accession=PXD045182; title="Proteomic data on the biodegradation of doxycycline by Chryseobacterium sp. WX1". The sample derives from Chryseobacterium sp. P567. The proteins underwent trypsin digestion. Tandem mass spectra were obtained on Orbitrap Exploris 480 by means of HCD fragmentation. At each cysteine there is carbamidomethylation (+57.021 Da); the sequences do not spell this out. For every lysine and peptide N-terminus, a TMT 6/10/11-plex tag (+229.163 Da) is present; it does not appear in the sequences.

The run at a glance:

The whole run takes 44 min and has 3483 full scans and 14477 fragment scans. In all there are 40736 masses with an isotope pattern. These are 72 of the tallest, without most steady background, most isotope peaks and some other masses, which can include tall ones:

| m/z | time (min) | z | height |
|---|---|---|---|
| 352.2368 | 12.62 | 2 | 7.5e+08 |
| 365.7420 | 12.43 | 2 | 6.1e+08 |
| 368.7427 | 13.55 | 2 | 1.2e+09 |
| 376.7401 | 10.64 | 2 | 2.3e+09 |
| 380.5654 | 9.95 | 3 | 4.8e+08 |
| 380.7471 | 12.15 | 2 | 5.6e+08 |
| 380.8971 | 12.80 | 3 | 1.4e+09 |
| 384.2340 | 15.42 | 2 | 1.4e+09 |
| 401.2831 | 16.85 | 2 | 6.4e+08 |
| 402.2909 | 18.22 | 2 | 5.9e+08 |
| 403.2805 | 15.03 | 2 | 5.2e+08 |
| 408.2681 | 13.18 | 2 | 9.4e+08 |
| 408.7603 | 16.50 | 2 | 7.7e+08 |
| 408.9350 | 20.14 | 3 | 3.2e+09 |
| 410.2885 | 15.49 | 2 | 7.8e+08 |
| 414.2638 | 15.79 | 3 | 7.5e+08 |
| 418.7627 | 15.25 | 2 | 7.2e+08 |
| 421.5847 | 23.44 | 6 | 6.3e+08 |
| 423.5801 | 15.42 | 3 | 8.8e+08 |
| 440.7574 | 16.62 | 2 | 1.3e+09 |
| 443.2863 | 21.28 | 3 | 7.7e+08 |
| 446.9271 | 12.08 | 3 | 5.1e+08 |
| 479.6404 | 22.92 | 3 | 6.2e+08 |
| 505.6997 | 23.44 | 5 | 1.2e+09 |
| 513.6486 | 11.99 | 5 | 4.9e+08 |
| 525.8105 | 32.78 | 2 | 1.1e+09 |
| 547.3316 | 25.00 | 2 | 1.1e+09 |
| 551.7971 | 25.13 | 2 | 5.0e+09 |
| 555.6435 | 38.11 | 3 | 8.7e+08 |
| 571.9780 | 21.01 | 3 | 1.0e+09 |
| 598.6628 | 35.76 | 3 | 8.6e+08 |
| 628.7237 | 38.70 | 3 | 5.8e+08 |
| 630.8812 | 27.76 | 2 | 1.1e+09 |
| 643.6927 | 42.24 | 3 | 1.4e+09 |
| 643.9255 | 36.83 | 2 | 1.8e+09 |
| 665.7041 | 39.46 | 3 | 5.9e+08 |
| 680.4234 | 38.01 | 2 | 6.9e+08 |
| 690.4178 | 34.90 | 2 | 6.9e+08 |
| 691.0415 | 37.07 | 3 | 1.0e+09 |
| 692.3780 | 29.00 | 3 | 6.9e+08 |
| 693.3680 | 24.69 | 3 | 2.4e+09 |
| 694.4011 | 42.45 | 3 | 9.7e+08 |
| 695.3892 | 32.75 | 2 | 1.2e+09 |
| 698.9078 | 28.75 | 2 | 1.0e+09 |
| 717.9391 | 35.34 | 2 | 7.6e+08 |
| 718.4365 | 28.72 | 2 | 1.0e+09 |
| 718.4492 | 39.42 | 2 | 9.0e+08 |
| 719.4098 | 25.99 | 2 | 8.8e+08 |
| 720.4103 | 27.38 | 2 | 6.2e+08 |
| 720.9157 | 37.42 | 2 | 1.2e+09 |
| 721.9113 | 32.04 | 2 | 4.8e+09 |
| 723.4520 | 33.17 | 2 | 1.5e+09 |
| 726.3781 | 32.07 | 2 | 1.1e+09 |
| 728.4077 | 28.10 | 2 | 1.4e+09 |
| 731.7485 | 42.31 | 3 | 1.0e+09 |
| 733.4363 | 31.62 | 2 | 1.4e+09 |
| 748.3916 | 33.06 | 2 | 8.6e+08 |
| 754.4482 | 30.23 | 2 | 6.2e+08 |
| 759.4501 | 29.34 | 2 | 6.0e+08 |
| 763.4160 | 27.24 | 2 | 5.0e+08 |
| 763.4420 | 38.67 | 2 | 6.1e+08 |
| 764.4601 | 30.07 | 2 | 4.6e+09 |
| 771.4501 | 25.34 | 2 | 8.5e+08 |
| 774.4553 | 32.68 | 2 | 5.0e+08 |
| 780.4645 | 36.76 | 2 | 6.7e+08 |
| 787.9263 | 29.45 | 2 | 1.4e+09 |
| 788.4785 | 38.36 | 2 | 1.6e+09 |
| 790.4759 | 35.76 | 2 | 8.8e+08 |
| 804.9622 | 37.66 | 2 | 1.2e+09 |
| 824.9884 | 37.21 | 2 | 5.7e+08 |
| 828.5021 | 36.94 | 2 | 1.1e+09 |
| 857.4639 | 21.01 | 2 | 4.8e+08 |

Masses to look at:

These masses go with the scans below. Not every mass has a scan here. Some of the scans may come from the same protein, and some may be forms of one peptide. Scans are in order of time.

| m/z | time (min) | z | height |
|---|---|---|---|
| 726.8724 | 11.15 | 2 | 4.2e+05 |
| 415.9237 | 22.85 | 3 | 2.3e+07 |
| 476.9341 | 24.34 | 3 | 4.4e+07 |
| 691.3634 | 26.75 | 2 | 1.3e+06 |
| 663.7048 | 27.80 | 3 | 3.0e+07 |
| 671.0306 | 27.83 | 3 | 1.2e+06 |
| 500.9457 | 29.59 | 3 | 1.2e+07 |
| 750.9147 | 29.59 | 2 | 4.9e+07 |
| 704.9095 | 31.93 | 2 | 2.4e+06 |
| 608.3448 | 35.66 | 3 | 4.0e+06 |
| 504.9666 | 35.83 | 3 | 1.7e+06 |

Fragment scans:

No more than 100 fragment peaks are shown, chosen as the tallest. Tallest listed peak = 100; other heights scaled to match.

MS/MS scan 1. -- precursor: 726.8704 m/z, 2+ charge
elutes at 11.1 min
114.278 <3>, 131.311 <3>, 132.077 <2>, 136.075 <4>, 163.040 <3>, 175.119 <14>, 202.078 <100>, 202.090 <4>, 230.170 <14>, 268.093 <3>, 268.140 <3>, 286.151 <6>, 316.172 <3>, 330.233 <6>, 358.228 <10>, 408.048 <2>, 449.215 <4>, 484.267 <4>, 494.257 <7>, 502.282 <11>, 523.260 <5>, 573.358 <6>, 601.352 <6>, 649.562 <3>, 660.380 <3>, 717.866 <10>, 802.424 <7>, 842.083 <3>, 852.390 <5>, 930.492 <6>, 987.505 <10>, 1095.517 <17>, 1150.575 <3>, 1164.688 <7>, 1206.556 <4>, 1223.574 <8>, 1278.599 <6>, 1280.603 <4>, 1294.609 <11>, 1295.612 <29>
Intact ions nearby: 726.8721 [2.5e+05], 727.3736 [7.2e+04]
Peptide matches:
  QGSVSNQGYQR | firm
What each peak is: 136.075 = Y immonium | 175.119 = y1 | 230.170 = cleaved tag | 286.151 = y2-17 | 330.233 = a1 | 358.228 = b1 | 449.215 = y3-17 | 484.267 = b3-18 | 502.282 = b3 | 523.260 = y4 | 573.358 = a4 | 601.352 = b4 | 717.866 = p-18^2+ | 802.424 = b6 | 852.390 = y7 | 930.492 = b7 | 987.505 = b8 | 1095.517 = y10 | 1150.575 = b9

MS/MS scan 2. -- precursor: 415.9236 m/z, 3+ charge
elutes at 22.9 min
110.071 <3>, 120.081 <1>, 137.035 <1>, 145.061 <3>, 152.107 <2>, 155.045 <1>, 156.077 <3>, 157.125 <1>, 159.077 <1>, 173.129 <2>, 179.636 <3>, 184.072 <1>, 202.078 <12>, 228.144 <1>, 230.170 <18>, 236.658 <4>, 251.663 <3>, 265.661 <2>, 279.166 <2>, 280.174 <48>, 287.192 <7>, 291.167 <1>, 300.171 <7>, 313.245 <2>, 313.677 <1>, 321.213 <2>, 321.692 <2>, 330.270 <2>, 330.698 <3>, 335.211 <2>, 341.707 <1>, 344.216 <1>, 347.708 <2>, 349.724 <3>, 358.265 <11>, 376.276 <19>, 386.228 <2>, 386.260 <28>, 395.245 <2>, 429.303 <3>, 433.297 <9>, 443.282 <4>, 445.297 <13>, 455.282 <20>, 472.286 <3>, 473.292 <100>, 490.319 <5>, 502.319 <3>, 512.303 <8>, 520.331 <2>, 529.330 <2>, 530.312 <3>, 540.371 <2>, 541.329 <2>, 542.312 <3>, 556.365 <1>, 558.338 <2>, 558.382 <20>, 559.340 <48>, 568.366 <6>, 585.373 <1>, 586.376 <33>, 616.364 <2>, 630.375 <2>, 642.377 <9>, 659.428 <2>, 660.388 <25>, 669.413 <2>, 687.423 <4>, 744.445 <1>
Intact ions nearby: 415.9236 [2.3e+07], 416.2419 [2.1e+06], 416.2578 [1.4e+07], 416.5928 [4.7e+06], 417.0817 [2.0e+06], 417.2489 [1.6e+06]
Peptide matches:
  GVSLTGS[Dehydrated]GK | good
What each peak is: 159.077 = int TG | 184.072 = int GS[Dehydrated]G | 230.170 = cleaved tag | 251.663 = y3^2+ | 280.174 = y4^2+ | 287.192 = b1 | 321.692 = y5-18^2+ | 330.698 = y5^2+ | 358.265 = a2 | 376.276 = y1 | 386.260 = b2 | 433.297 = y2 | 445.297 = a3 | 455.282 = b3-18 | 473.292 = b3 | 502.319 = y3 | 541.329 = y4-18 | 542.312 = y4-17 | 558.382 = a4 | 559.340 = y4 | 568.366 = b4-18 | 586.376 = b4 | 642.377 = y5-18 | 659.428 = a5 | 660.388 = y5 | 669.413 = b5-18 | 687.423 = b5 | 744.445 = b6

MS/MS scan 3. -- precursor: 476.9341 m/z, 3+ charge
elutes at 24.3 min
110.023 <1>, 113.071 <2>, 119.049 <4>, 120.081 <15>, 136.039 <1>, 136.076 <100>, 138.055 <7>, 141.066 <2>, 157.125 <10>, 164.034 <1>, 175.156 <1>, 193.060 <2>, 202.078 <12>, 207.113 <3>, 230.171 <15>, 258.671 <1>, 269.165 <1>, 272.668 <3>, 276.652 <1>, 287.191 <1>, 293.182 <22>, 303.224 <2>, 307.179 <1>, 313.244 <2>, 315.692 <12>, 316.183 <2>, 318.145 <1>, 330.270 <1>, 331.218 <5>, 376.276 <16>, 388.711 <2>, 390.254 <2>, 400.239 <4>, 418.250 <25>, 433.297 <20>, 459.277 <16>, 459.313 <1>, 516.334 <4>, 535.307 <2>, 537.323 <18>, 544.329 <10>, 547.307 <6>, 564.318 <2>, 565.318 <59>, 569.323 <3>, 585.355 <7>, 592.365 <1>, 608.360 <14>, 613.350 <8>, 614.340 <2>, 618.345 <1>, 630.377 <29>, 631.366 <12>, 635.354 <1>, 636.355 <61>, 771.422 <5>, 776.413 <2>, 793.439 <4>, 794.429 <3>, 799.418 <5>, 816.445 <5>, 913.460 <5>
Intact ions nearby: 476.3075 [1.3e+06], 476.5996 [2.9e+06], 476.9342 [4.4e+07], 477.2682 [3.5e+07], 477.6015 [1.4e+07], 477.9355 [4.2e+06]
Peptide matches:
  TSFAYNT[Dehydrated]GK | good
What each peak is: 113.071 = int T[Dehydrated]G-28 | 120.081 = F immonium | 136.076 = Y immonium | 141.066 = int T[Dehydrated]G | 230.171 = cleaved tag | 258.671 = y3^2+ | 303.224 = a1 | 307.179 = y4-17^2+ | 315.692 = y4^2+ | 331.218 = b1 | 376.276 = y1 | 388.711 = y5-17^2+ | 390.254 = a2 | 400.239 = b2-18 | 418.250 = b2 | 433.297 = y2 | 516.334 = y3 | 537.323 = a3 | 547.307 = b3-18 | 565.318 = b3 | 608.360 = a4 | 613.350 = y4-17 | 618.345 = b4-18 | 630.377 = y4 | 636.355 = b4 | 771.422 = a5 | 776.413 = y5-17 | 793.439 = y5 | 799.418 = b5 | 913.460 = b6

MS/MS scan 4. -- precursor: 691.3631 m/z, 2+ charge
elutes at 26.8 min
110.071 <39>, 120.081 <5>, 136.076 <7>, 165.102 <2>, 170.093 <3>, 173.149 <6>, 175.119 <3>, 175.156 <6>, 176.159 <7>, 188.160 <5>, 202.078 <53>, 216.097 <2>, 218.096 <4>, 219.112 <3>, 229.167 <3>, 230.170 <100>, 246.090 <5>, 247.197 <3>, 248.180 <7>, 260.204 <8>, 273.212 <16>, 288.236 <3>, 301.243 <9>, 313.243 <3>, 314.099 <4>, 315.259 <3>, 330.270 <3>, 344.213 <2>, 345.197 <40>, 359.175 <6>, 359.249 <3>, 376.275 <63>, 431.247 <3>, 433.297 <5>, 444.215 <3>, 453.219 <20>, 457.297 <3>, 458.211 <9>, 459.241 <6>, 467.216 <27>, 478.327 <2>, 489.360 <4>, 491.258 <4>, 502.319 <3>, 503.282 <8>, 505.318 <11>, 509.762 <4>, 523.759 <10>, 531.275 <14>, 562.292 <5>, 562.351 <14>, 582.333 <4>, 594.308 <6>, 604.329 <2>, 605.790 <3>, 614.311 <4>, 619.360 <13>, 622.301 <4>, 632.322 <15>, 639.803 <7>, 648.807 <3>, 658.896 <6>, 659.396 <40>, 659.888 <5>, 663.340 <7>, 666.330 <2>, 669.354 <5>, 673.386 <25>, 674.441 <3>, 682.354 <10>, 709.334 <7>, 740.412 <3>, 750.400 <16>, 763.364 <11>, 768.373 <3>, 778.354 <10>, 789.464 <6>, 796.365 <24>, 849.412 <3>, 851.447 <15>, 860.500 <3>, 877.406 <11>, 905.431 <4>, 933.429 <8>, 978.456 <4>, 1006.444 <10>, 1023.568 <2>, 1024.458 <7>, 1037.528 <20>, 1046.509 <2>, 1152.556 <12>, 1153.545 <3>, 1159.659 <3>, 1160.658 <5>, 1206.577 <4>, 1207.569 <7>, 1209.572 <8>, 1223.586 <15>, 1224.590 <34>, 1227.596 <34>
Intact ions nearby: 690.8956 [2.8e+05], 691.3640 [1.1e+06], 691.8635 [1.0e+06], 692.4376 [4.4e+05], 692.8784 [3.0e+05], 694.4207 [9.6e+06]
Peptide matches:
  DWTMNEK | firm
What each peak is: 230.170 = cleaved tag | 345.197 = b1 | 359.249 = y1-17 | 376.275 = y1 | 503.282 = a2 | 505.318 = y2 | 531.275 = b2 | 604.329 = a3 | 614.311 = b3-18 | 619.360 = y3 | 632.322 = b3 | 682.354 = p-18^2+ | 750.400 = y4 | 763.364 = b4 | 849.412 = a5 | 851.447 = y5 | 877.406 = b5 | 978.456 = a6 | 1006.444 = b6 | 1037.528 = y6

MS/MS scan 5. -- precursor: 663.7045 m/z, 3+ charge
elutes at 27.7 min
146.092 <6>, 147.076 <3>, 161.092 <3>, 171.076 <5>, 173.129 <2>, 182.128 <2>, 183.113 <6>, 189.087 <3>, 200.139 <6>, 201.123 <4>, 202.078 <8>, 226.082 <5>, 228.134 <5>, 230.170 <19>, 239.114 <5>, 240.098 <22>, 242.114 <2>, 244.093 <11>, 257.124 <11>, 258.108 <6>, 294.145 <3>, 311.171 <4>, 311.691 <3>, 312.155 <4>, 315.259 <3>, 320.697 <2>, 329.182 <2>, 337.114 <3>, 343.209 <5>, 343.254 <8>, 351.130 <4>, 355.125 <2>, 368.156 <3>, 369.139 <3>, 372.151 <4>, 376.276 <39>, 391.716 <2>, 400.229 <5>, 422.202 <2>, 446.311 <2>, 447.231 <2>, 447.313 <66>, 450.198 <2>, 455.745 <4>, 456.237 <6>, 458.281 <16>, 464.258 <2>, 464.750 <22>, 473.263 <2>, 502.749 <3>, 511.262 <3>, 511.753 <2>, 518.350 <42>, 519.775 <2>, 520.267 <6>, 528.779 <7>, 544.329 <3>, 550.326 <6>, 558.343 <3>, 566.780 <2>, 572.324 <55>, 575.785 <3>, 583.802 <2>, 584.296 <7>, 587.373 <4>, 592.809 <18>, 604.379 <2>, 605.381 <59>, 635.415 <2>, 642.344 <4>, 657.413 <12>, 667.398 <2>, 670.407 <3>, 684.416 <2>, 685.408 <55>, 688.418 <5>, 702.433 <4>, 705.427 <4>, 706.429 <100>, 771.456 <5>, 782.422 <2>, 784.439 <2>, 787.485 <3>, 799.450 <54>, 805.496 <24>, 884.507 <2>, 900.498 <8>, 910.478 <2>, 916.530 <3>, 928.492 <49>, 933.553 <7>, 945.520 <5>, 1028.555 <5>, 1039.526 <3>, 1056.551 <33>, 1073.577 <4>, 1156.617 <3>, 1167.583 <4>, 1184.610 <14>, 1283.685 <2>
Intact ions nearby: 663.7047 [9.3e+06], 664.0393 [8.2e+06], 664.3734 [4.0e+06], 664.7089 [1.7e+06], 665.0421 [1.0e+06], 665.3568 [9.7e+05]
Peptide matches:
  IDNLNEQQVTSAAK | firm
What each peak is: 161.092 = int TS-28 | 171.076 = int TS-18 | 173.129 = int VT-28 | 183.113 = int VT-18 | 189.087 = int TS | 200.139 = int NL-28 | 201.123 = int VT | 226.082 = int NE-18 | 228.134 = int NL | 230.170 = cleaved tag | 240.098 = int EQ-18 | 244.093 = int NE | 257.124 = int QQ | 258.108 = int EQ | 311.171 = int QVT-18 | 315.259 = a1 | 329.182 = int QVT | 343.254 = b1 | 372.151 = int NEQ | 376.276 = y1 | 447.313 = y2 | 458.281 = b2 | 473.263 = y11^3+ | 518.350 = y3 | 544.329 = a3 | 572.324 = b3 | 587.373 = y4-18 | 605.381 = y4 | 657.413 = a4 | 667.398 = b4-18 | 685.408 = b4 | 688.418 = y5-18 | 706.429 = y5 | 771.456 = a5 | 782.422 = b5-17 | 787.485 = y6-18 | 799.450 = b5 | 805.496 = y6 | 900.498 = a6 | 910.478 = b6-18 | 916.530 = y7-17 | 928.492 = b6 | 933.553 = y7 | 1028.555 = a7 | 1039.526 = b7-17 | 1056.551 = b7 | 1156.617 = a8 | 1167.583 = b8-17 | 1184.610 = b8 | 1283.685 = b9

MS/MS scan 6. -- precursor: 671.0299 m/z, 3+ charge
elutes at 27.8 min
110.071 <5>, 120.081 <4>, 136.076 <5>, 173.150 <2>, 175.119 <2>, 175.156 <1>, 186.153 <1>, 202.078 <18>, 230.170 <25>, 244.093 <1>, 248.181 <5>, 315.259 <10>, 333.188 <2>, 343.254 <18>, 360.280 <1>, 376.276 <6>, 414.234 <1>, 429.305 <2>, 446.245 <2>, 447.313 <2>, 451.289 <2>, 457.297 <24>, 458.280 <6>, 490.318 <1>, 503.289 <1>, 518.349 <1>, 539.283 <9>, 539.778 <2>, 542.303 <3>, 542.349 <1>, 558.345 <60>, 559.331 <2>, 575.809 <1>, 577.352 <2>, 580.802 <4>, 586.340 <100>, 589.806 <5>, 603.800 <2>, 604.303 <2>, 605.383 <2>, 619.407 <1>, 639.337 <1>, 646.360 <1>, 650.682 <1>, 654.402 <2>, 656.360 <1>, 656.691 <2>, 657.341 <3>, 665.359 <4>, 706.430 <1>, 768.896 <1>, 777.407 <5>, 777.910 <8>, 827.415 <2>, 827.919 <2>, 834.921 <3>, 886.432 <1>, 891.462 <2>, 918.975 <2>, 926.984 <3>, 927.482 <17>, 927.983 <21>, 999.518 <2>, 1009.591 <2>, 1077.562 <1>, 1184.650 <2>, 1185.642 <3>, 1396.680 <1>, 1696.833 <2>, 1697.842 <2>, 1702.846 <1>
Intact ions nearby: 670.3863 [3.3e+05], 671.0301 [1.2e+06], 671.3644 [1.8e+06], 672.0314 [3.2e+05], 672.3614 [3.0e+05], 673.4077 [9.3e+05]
Peptide matches:
  IDNLNEQQVTSAAK, carrying a sodium ion in place of a proton (+21.982 Da) at an undetermined site | tentative
What each peak is: 230.170 = cleaved tag | 315.259 = a1 | 343.254 = b1 | 376.276 = y1 | 429.305 = y2-18 | 447.313 = y2 | 458.280 = b2 | 518.349 = y3 | 605.383 = y4 | 665.359 = p-17^3+ | 706.430 = y5 | 768.896 = y12-17^2+ | 777.407 = y12^2+ | 777.910 = y12^2+ isotope | 834.921 = y13^2+

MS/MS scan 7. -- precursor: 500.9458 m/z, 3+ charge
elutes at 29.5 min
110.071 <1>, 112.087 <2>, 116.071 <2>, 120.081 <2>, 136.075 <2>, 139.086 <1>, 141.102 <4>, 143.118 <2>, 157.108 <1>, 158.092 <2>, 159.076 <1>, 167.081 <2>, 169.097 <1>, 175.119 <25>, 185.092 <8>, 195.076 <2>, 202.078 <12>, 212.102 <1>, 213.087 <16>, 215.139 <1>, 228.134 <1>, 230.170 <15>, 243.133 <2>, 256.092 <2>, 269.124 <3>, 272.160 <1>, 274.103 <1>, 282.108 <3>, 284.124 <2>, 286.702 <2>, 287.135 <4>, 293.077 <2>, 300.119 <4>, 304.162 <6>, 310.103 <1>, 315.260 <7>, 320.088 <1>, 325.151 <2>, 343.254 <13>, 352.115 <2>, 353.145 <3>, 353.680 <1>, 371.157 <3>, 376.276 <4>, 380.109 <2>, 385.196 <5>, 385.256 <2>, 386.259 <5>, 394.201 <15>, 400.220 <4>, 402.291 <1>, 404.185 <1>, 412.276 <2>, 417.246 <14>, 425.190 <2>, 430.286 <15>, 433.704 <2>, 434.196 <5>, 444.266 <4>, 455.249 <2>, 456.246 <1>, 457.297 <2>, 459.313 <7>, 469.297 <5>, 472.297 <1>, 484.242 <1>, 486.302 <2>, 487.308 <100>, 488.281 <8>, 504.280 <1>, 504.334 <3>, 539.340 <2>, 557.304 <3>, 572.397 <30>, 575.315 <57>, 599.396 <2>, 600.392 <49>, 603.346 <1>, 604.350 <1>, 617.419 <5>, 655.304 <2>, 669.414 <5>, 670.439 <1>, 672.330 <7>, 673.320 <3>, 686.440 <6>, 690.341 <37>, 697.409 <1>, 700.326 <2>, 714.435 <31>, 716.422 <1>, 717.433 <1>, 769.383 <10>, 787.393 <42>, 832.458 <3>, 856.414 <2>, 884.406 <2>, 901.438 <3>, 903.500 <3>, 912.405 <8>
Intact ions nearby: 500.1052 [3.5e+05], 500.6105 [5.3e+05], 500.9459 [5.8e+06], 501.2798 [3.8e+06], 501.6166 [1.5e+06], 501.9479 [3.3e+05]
Peptide matches:
  ISGINPDSALER | good
  ISGLNPDSALER | speculative
The I/L forms fit the peaks equally well.
What each peak is (best match): 112.087 = R-17 immonium | 157.108 = y1-18 | 158.092 = y1-17 | 159.076 = int SA | 175.119 = y1 | 185.092 = int PD-28 | 212.102 = int NP | 213.087 = int PD | 215.139 = int LE-28 | 228.134 = int IN | 230.170 = cleaved tag | 243.133 = int LE | 256.092 = int DSA-18 | 272.160 = int SAL | 274.103 = int DSA | 282.108 = int PDS-18 | 287.135 = y2-17 | 300.119 = int PDS | 304.162 = y2 | 315.260 = a1 | 343.254 = b1 | 371.157 = int PDSA | 385.196 = y7-18^2+ | 394.201 = y7^2+ | 400.220 = y3-17 | 402.291 = a2 | 412.276 = b2-18 | 417.246 = y3 | 430.286 = b2 | 459.313 = a3 | 469.297 = b3-18 | 484.242 = int PDSAL | 487.308 = b3 | 488.281 = y4 | 557.304 = y5-18 | 572.397 = a4 | 575.315 = y5 | 600.392 = b4 | 672.330 = y6-18 | 673.320 = y6-17 | 686.440 = a5 | 690.341 = y6 | 697.409 = b5-17 | 714.435 = b5 | 769.383 = y7-18 | 787.393 = y7 | 884.406 = y8-17 | 901.438 = y8

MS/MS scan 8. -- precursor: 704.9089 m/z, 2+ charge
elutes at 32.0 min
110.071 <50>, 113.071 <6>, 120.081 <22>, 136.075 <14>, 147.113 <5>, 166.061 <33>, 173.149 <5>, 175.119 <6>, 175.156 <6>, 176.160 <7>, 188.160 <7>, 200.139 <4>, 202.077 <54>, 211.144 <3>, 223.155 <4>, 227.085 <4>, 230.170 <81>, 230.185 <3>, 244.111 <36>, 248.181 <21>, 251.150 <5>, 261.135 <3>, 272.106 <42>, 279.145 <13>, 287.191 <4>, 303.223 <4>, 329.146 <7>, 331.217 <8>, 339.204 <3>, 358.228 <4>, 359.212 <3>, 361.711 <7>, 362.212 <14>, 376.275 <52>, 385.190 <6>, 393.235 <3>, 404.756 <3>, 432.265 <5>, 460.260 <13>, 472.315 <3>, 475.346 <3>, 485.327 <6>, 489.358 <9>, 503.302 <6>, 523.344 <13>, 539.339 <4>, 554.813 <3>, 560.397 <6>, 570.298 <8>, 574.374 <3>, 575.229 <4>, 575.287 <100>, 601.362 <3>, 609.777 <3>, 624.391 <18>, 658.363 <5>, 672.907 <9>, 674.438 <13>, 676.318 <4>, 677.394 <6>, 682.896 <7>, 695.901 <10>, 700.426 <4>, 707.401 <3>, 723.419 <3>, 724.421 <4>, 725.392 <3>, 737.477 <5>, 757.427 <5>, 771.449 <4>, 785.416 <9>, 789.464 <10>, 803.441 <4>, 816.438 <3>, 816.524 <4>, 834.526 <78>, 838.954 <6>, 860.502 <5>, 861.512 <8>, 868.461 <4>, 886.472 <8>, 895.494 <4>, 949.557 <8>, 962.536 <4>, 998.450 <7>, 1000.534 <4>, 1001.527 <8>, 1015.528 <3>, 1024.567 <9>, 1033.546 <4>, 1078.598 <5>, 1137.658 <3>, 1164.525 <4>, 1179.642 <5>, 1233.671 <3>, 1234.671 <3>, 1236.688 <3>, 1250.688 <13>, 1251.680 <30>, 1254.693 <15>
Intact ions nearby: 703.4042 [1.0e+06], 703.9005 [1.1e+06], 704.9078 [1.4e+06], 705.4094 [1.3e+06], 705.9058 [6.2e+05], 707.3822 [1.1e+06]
Peptide matches:
  TEDPLTFK | firm
What each peak is: 120.081 = F immonium | 230.170 = cleaved tag | 303.223 = a1 | 331.217 = b1 | 376.275 = y1 | 432.265 = a2 | 460.260 = b2 | 523.344 = y2 | 575.287 = b3 | 624.391 = y3 | 695.901 = p-18^2+ | 737.477 = y4 | 757.427 = a5 | 785.416 = b5 | 816.524 = y5-18 | 834.526 = y5 | 868.461 = b6-18 | 886.472 = b6 | 949.557 = y6 | 1015.528 = b7-18 | 1033.546 = b7 | 1078.598 = y7

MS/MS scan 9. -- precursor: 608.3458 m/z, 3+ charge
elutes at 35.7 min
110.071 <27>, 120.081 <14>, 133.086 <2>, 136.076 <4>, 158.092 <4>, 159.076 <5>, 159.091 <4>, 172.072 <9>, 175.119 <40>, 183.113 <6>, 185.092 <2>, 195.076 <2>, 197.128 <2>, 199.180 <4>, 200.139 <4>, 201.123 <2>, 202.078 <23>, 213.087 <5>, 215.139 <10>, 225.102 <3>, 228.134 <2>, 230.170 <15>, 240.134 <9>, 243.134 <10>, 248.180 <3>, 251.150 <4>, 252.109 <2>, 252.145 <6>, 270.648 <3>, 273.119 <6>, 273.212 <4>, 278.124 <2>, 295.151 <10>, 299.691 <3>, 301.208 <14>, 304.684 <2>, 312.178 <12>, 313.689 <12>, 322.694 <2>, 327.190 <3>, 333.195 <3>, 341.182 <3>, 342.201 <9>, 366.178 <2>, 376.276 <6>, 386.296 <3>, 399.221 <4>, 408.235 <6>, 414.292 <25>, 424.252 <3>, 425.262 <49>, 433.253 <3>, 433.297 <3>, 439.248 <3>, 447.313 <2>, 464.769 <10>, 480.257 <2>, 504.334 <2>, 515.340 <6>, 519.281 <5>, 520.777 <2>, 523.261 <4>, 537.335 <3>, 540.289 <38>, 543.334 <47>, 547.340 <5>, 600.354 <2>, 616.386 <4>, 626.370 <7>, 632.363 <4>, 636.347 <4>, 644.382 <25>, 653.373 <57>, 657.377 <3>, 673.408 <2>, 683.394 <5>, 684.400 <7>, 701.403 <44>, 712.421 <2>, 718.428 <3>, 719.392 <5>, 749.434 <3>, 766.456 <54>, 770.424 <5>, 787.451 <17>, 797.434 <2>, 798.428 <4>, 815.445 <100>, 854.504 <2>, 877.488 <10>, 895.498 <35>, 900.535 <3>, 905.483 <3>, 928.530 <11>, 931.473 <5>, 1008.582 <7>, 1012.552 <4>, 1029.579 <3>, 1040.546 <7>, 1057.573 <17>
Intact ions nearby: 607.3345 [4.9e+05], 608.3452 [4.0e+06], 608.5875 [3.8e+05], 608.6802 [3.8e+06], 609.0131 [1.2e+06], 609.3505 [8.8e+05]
Peptide matches:
  ALETGNLEILDLHR | firm
What each peak is: 110.071 = H immonium | 158.092 = y1-17 | 159.076 = int TG | 172.072 = int GN | 175.119 = y1 | 200.139 = int NL-28 | 215.139 = int LE-28 | 228.134 = int NL | 230.170 = cleaved tag | 243.134 = int LE | 251.150 = int LH | 270.648 = y4^2+ | 273.119 = int TGN | 273.212 = a1 | 295.151 = y2-17 | 301.208 = b1 | 312.178 = y2 | 327.190 = y5^2+ | 342.201 = int ILD | 366.178 = int DLH | 386.296 = a2 | 408.235 = y3-17 | 414.292 = b2 | 425.262 = y3 | 439.248 = y7-18^2+ | 515.340 = a3 | 523.261 = y4-17 | 540.289 = y4 | 543.334 = b3 | 616.386 = a4 | 626.370 = b4-18 | 636.347 = y5-17 | 644.382 = b4 | 653.373 = y5 | 673.408 = a5 | 683.394 = b5-18 | 701.403 = b5 | 749.434 = y6-17 | 766.456 = y6 | 787.451 = a6 | 797.434 = b6-18 | 815.445 = b6 | 877.488 = y7-18 | 895.498 = y7 | 900.535 = a7 | 928.530 = b7 | 1008.582 = y8 | 1029.579 = a8 | 1040.546 = b8-17 | 1057.573 = b8
Likely interfering peptide: ASMISPDFVGQTIAVHNGK, 4+, precursor 608.34. Ions: 376.276 = y1 | 433.297 = y2 | 519.281 = b3 | 547.340 = y3 | 632.363 = b4 | 684.400 = y4 | 719.392 = b5 | 854.504 = y6 | 931.473 = b7

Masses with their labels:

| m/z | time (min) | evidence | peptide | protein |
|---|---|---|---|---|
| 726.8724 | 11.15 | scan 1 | QGSVSNQGYQR | TonB-dependent receptor (A0AAD0YY40) |
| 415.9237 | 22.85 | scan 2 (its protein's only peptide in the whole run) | GVSLTGS[Dehydrated]GK | Aldehyde dehydrogenase family protein (A0AAD0YX26) (rests on one peptide) |
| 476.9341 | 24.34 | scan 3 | TSFAYNT[Dehydrated]GK | TonB-dependent receptor (A0AAD0YY40) |
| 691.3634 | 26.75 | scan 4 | DWTMNEK | TonB-dependent receptor (A0AAD0YY40) |
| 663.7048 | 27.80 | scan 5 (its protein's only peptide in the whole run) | IDNLNEQQVTSAAK | Protein BatD (A0A411DIZ1) (rests on one peptide) |
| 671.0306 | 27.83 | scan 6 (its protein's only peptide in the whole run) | IDNLNEQQVTSAAK with a sodium ion in place of a proton (+21.982 Da) (unlocalised) (only a guess) | Protein BatD (A0A411DIZ1), if the peptide is right (rests on one peptide) |
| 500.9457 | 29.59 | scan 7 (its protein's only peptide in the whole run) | ISGINPDSALER | Nucleoside triphosphate pyrophosphohydrolase (A0A411DPK4) (rests on one peptide) |
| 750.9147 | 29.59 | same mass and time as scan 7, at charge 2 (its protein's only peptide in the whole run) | ISGINPDSALER | Nucleoside triphosphate pyrophosphohydrolase (A0A411DPK4) (rests on one peptide) |
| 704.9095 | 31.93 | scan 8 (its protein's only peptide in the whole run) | TEDPLTFK | Tetratricopeptide repeat protein (A0AAD0YVH3) (rests on one peptide) |
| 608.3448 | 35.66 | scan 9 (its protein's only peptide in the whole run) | ALETGNLEILDLHR | Cholesterol oxidase (A0A411DPR6) (rests on one peptide) |
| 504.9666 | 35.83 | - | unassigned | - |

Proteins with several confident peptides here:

- Scans 1, 3 and 4: 3 peptides of TonB-dependent receptor (EG352_16380, A0AAD0YY40, Chryseobacterium indologenes). These scans cover residues 189-197, 313-319 and 524-534 of its 891 residues.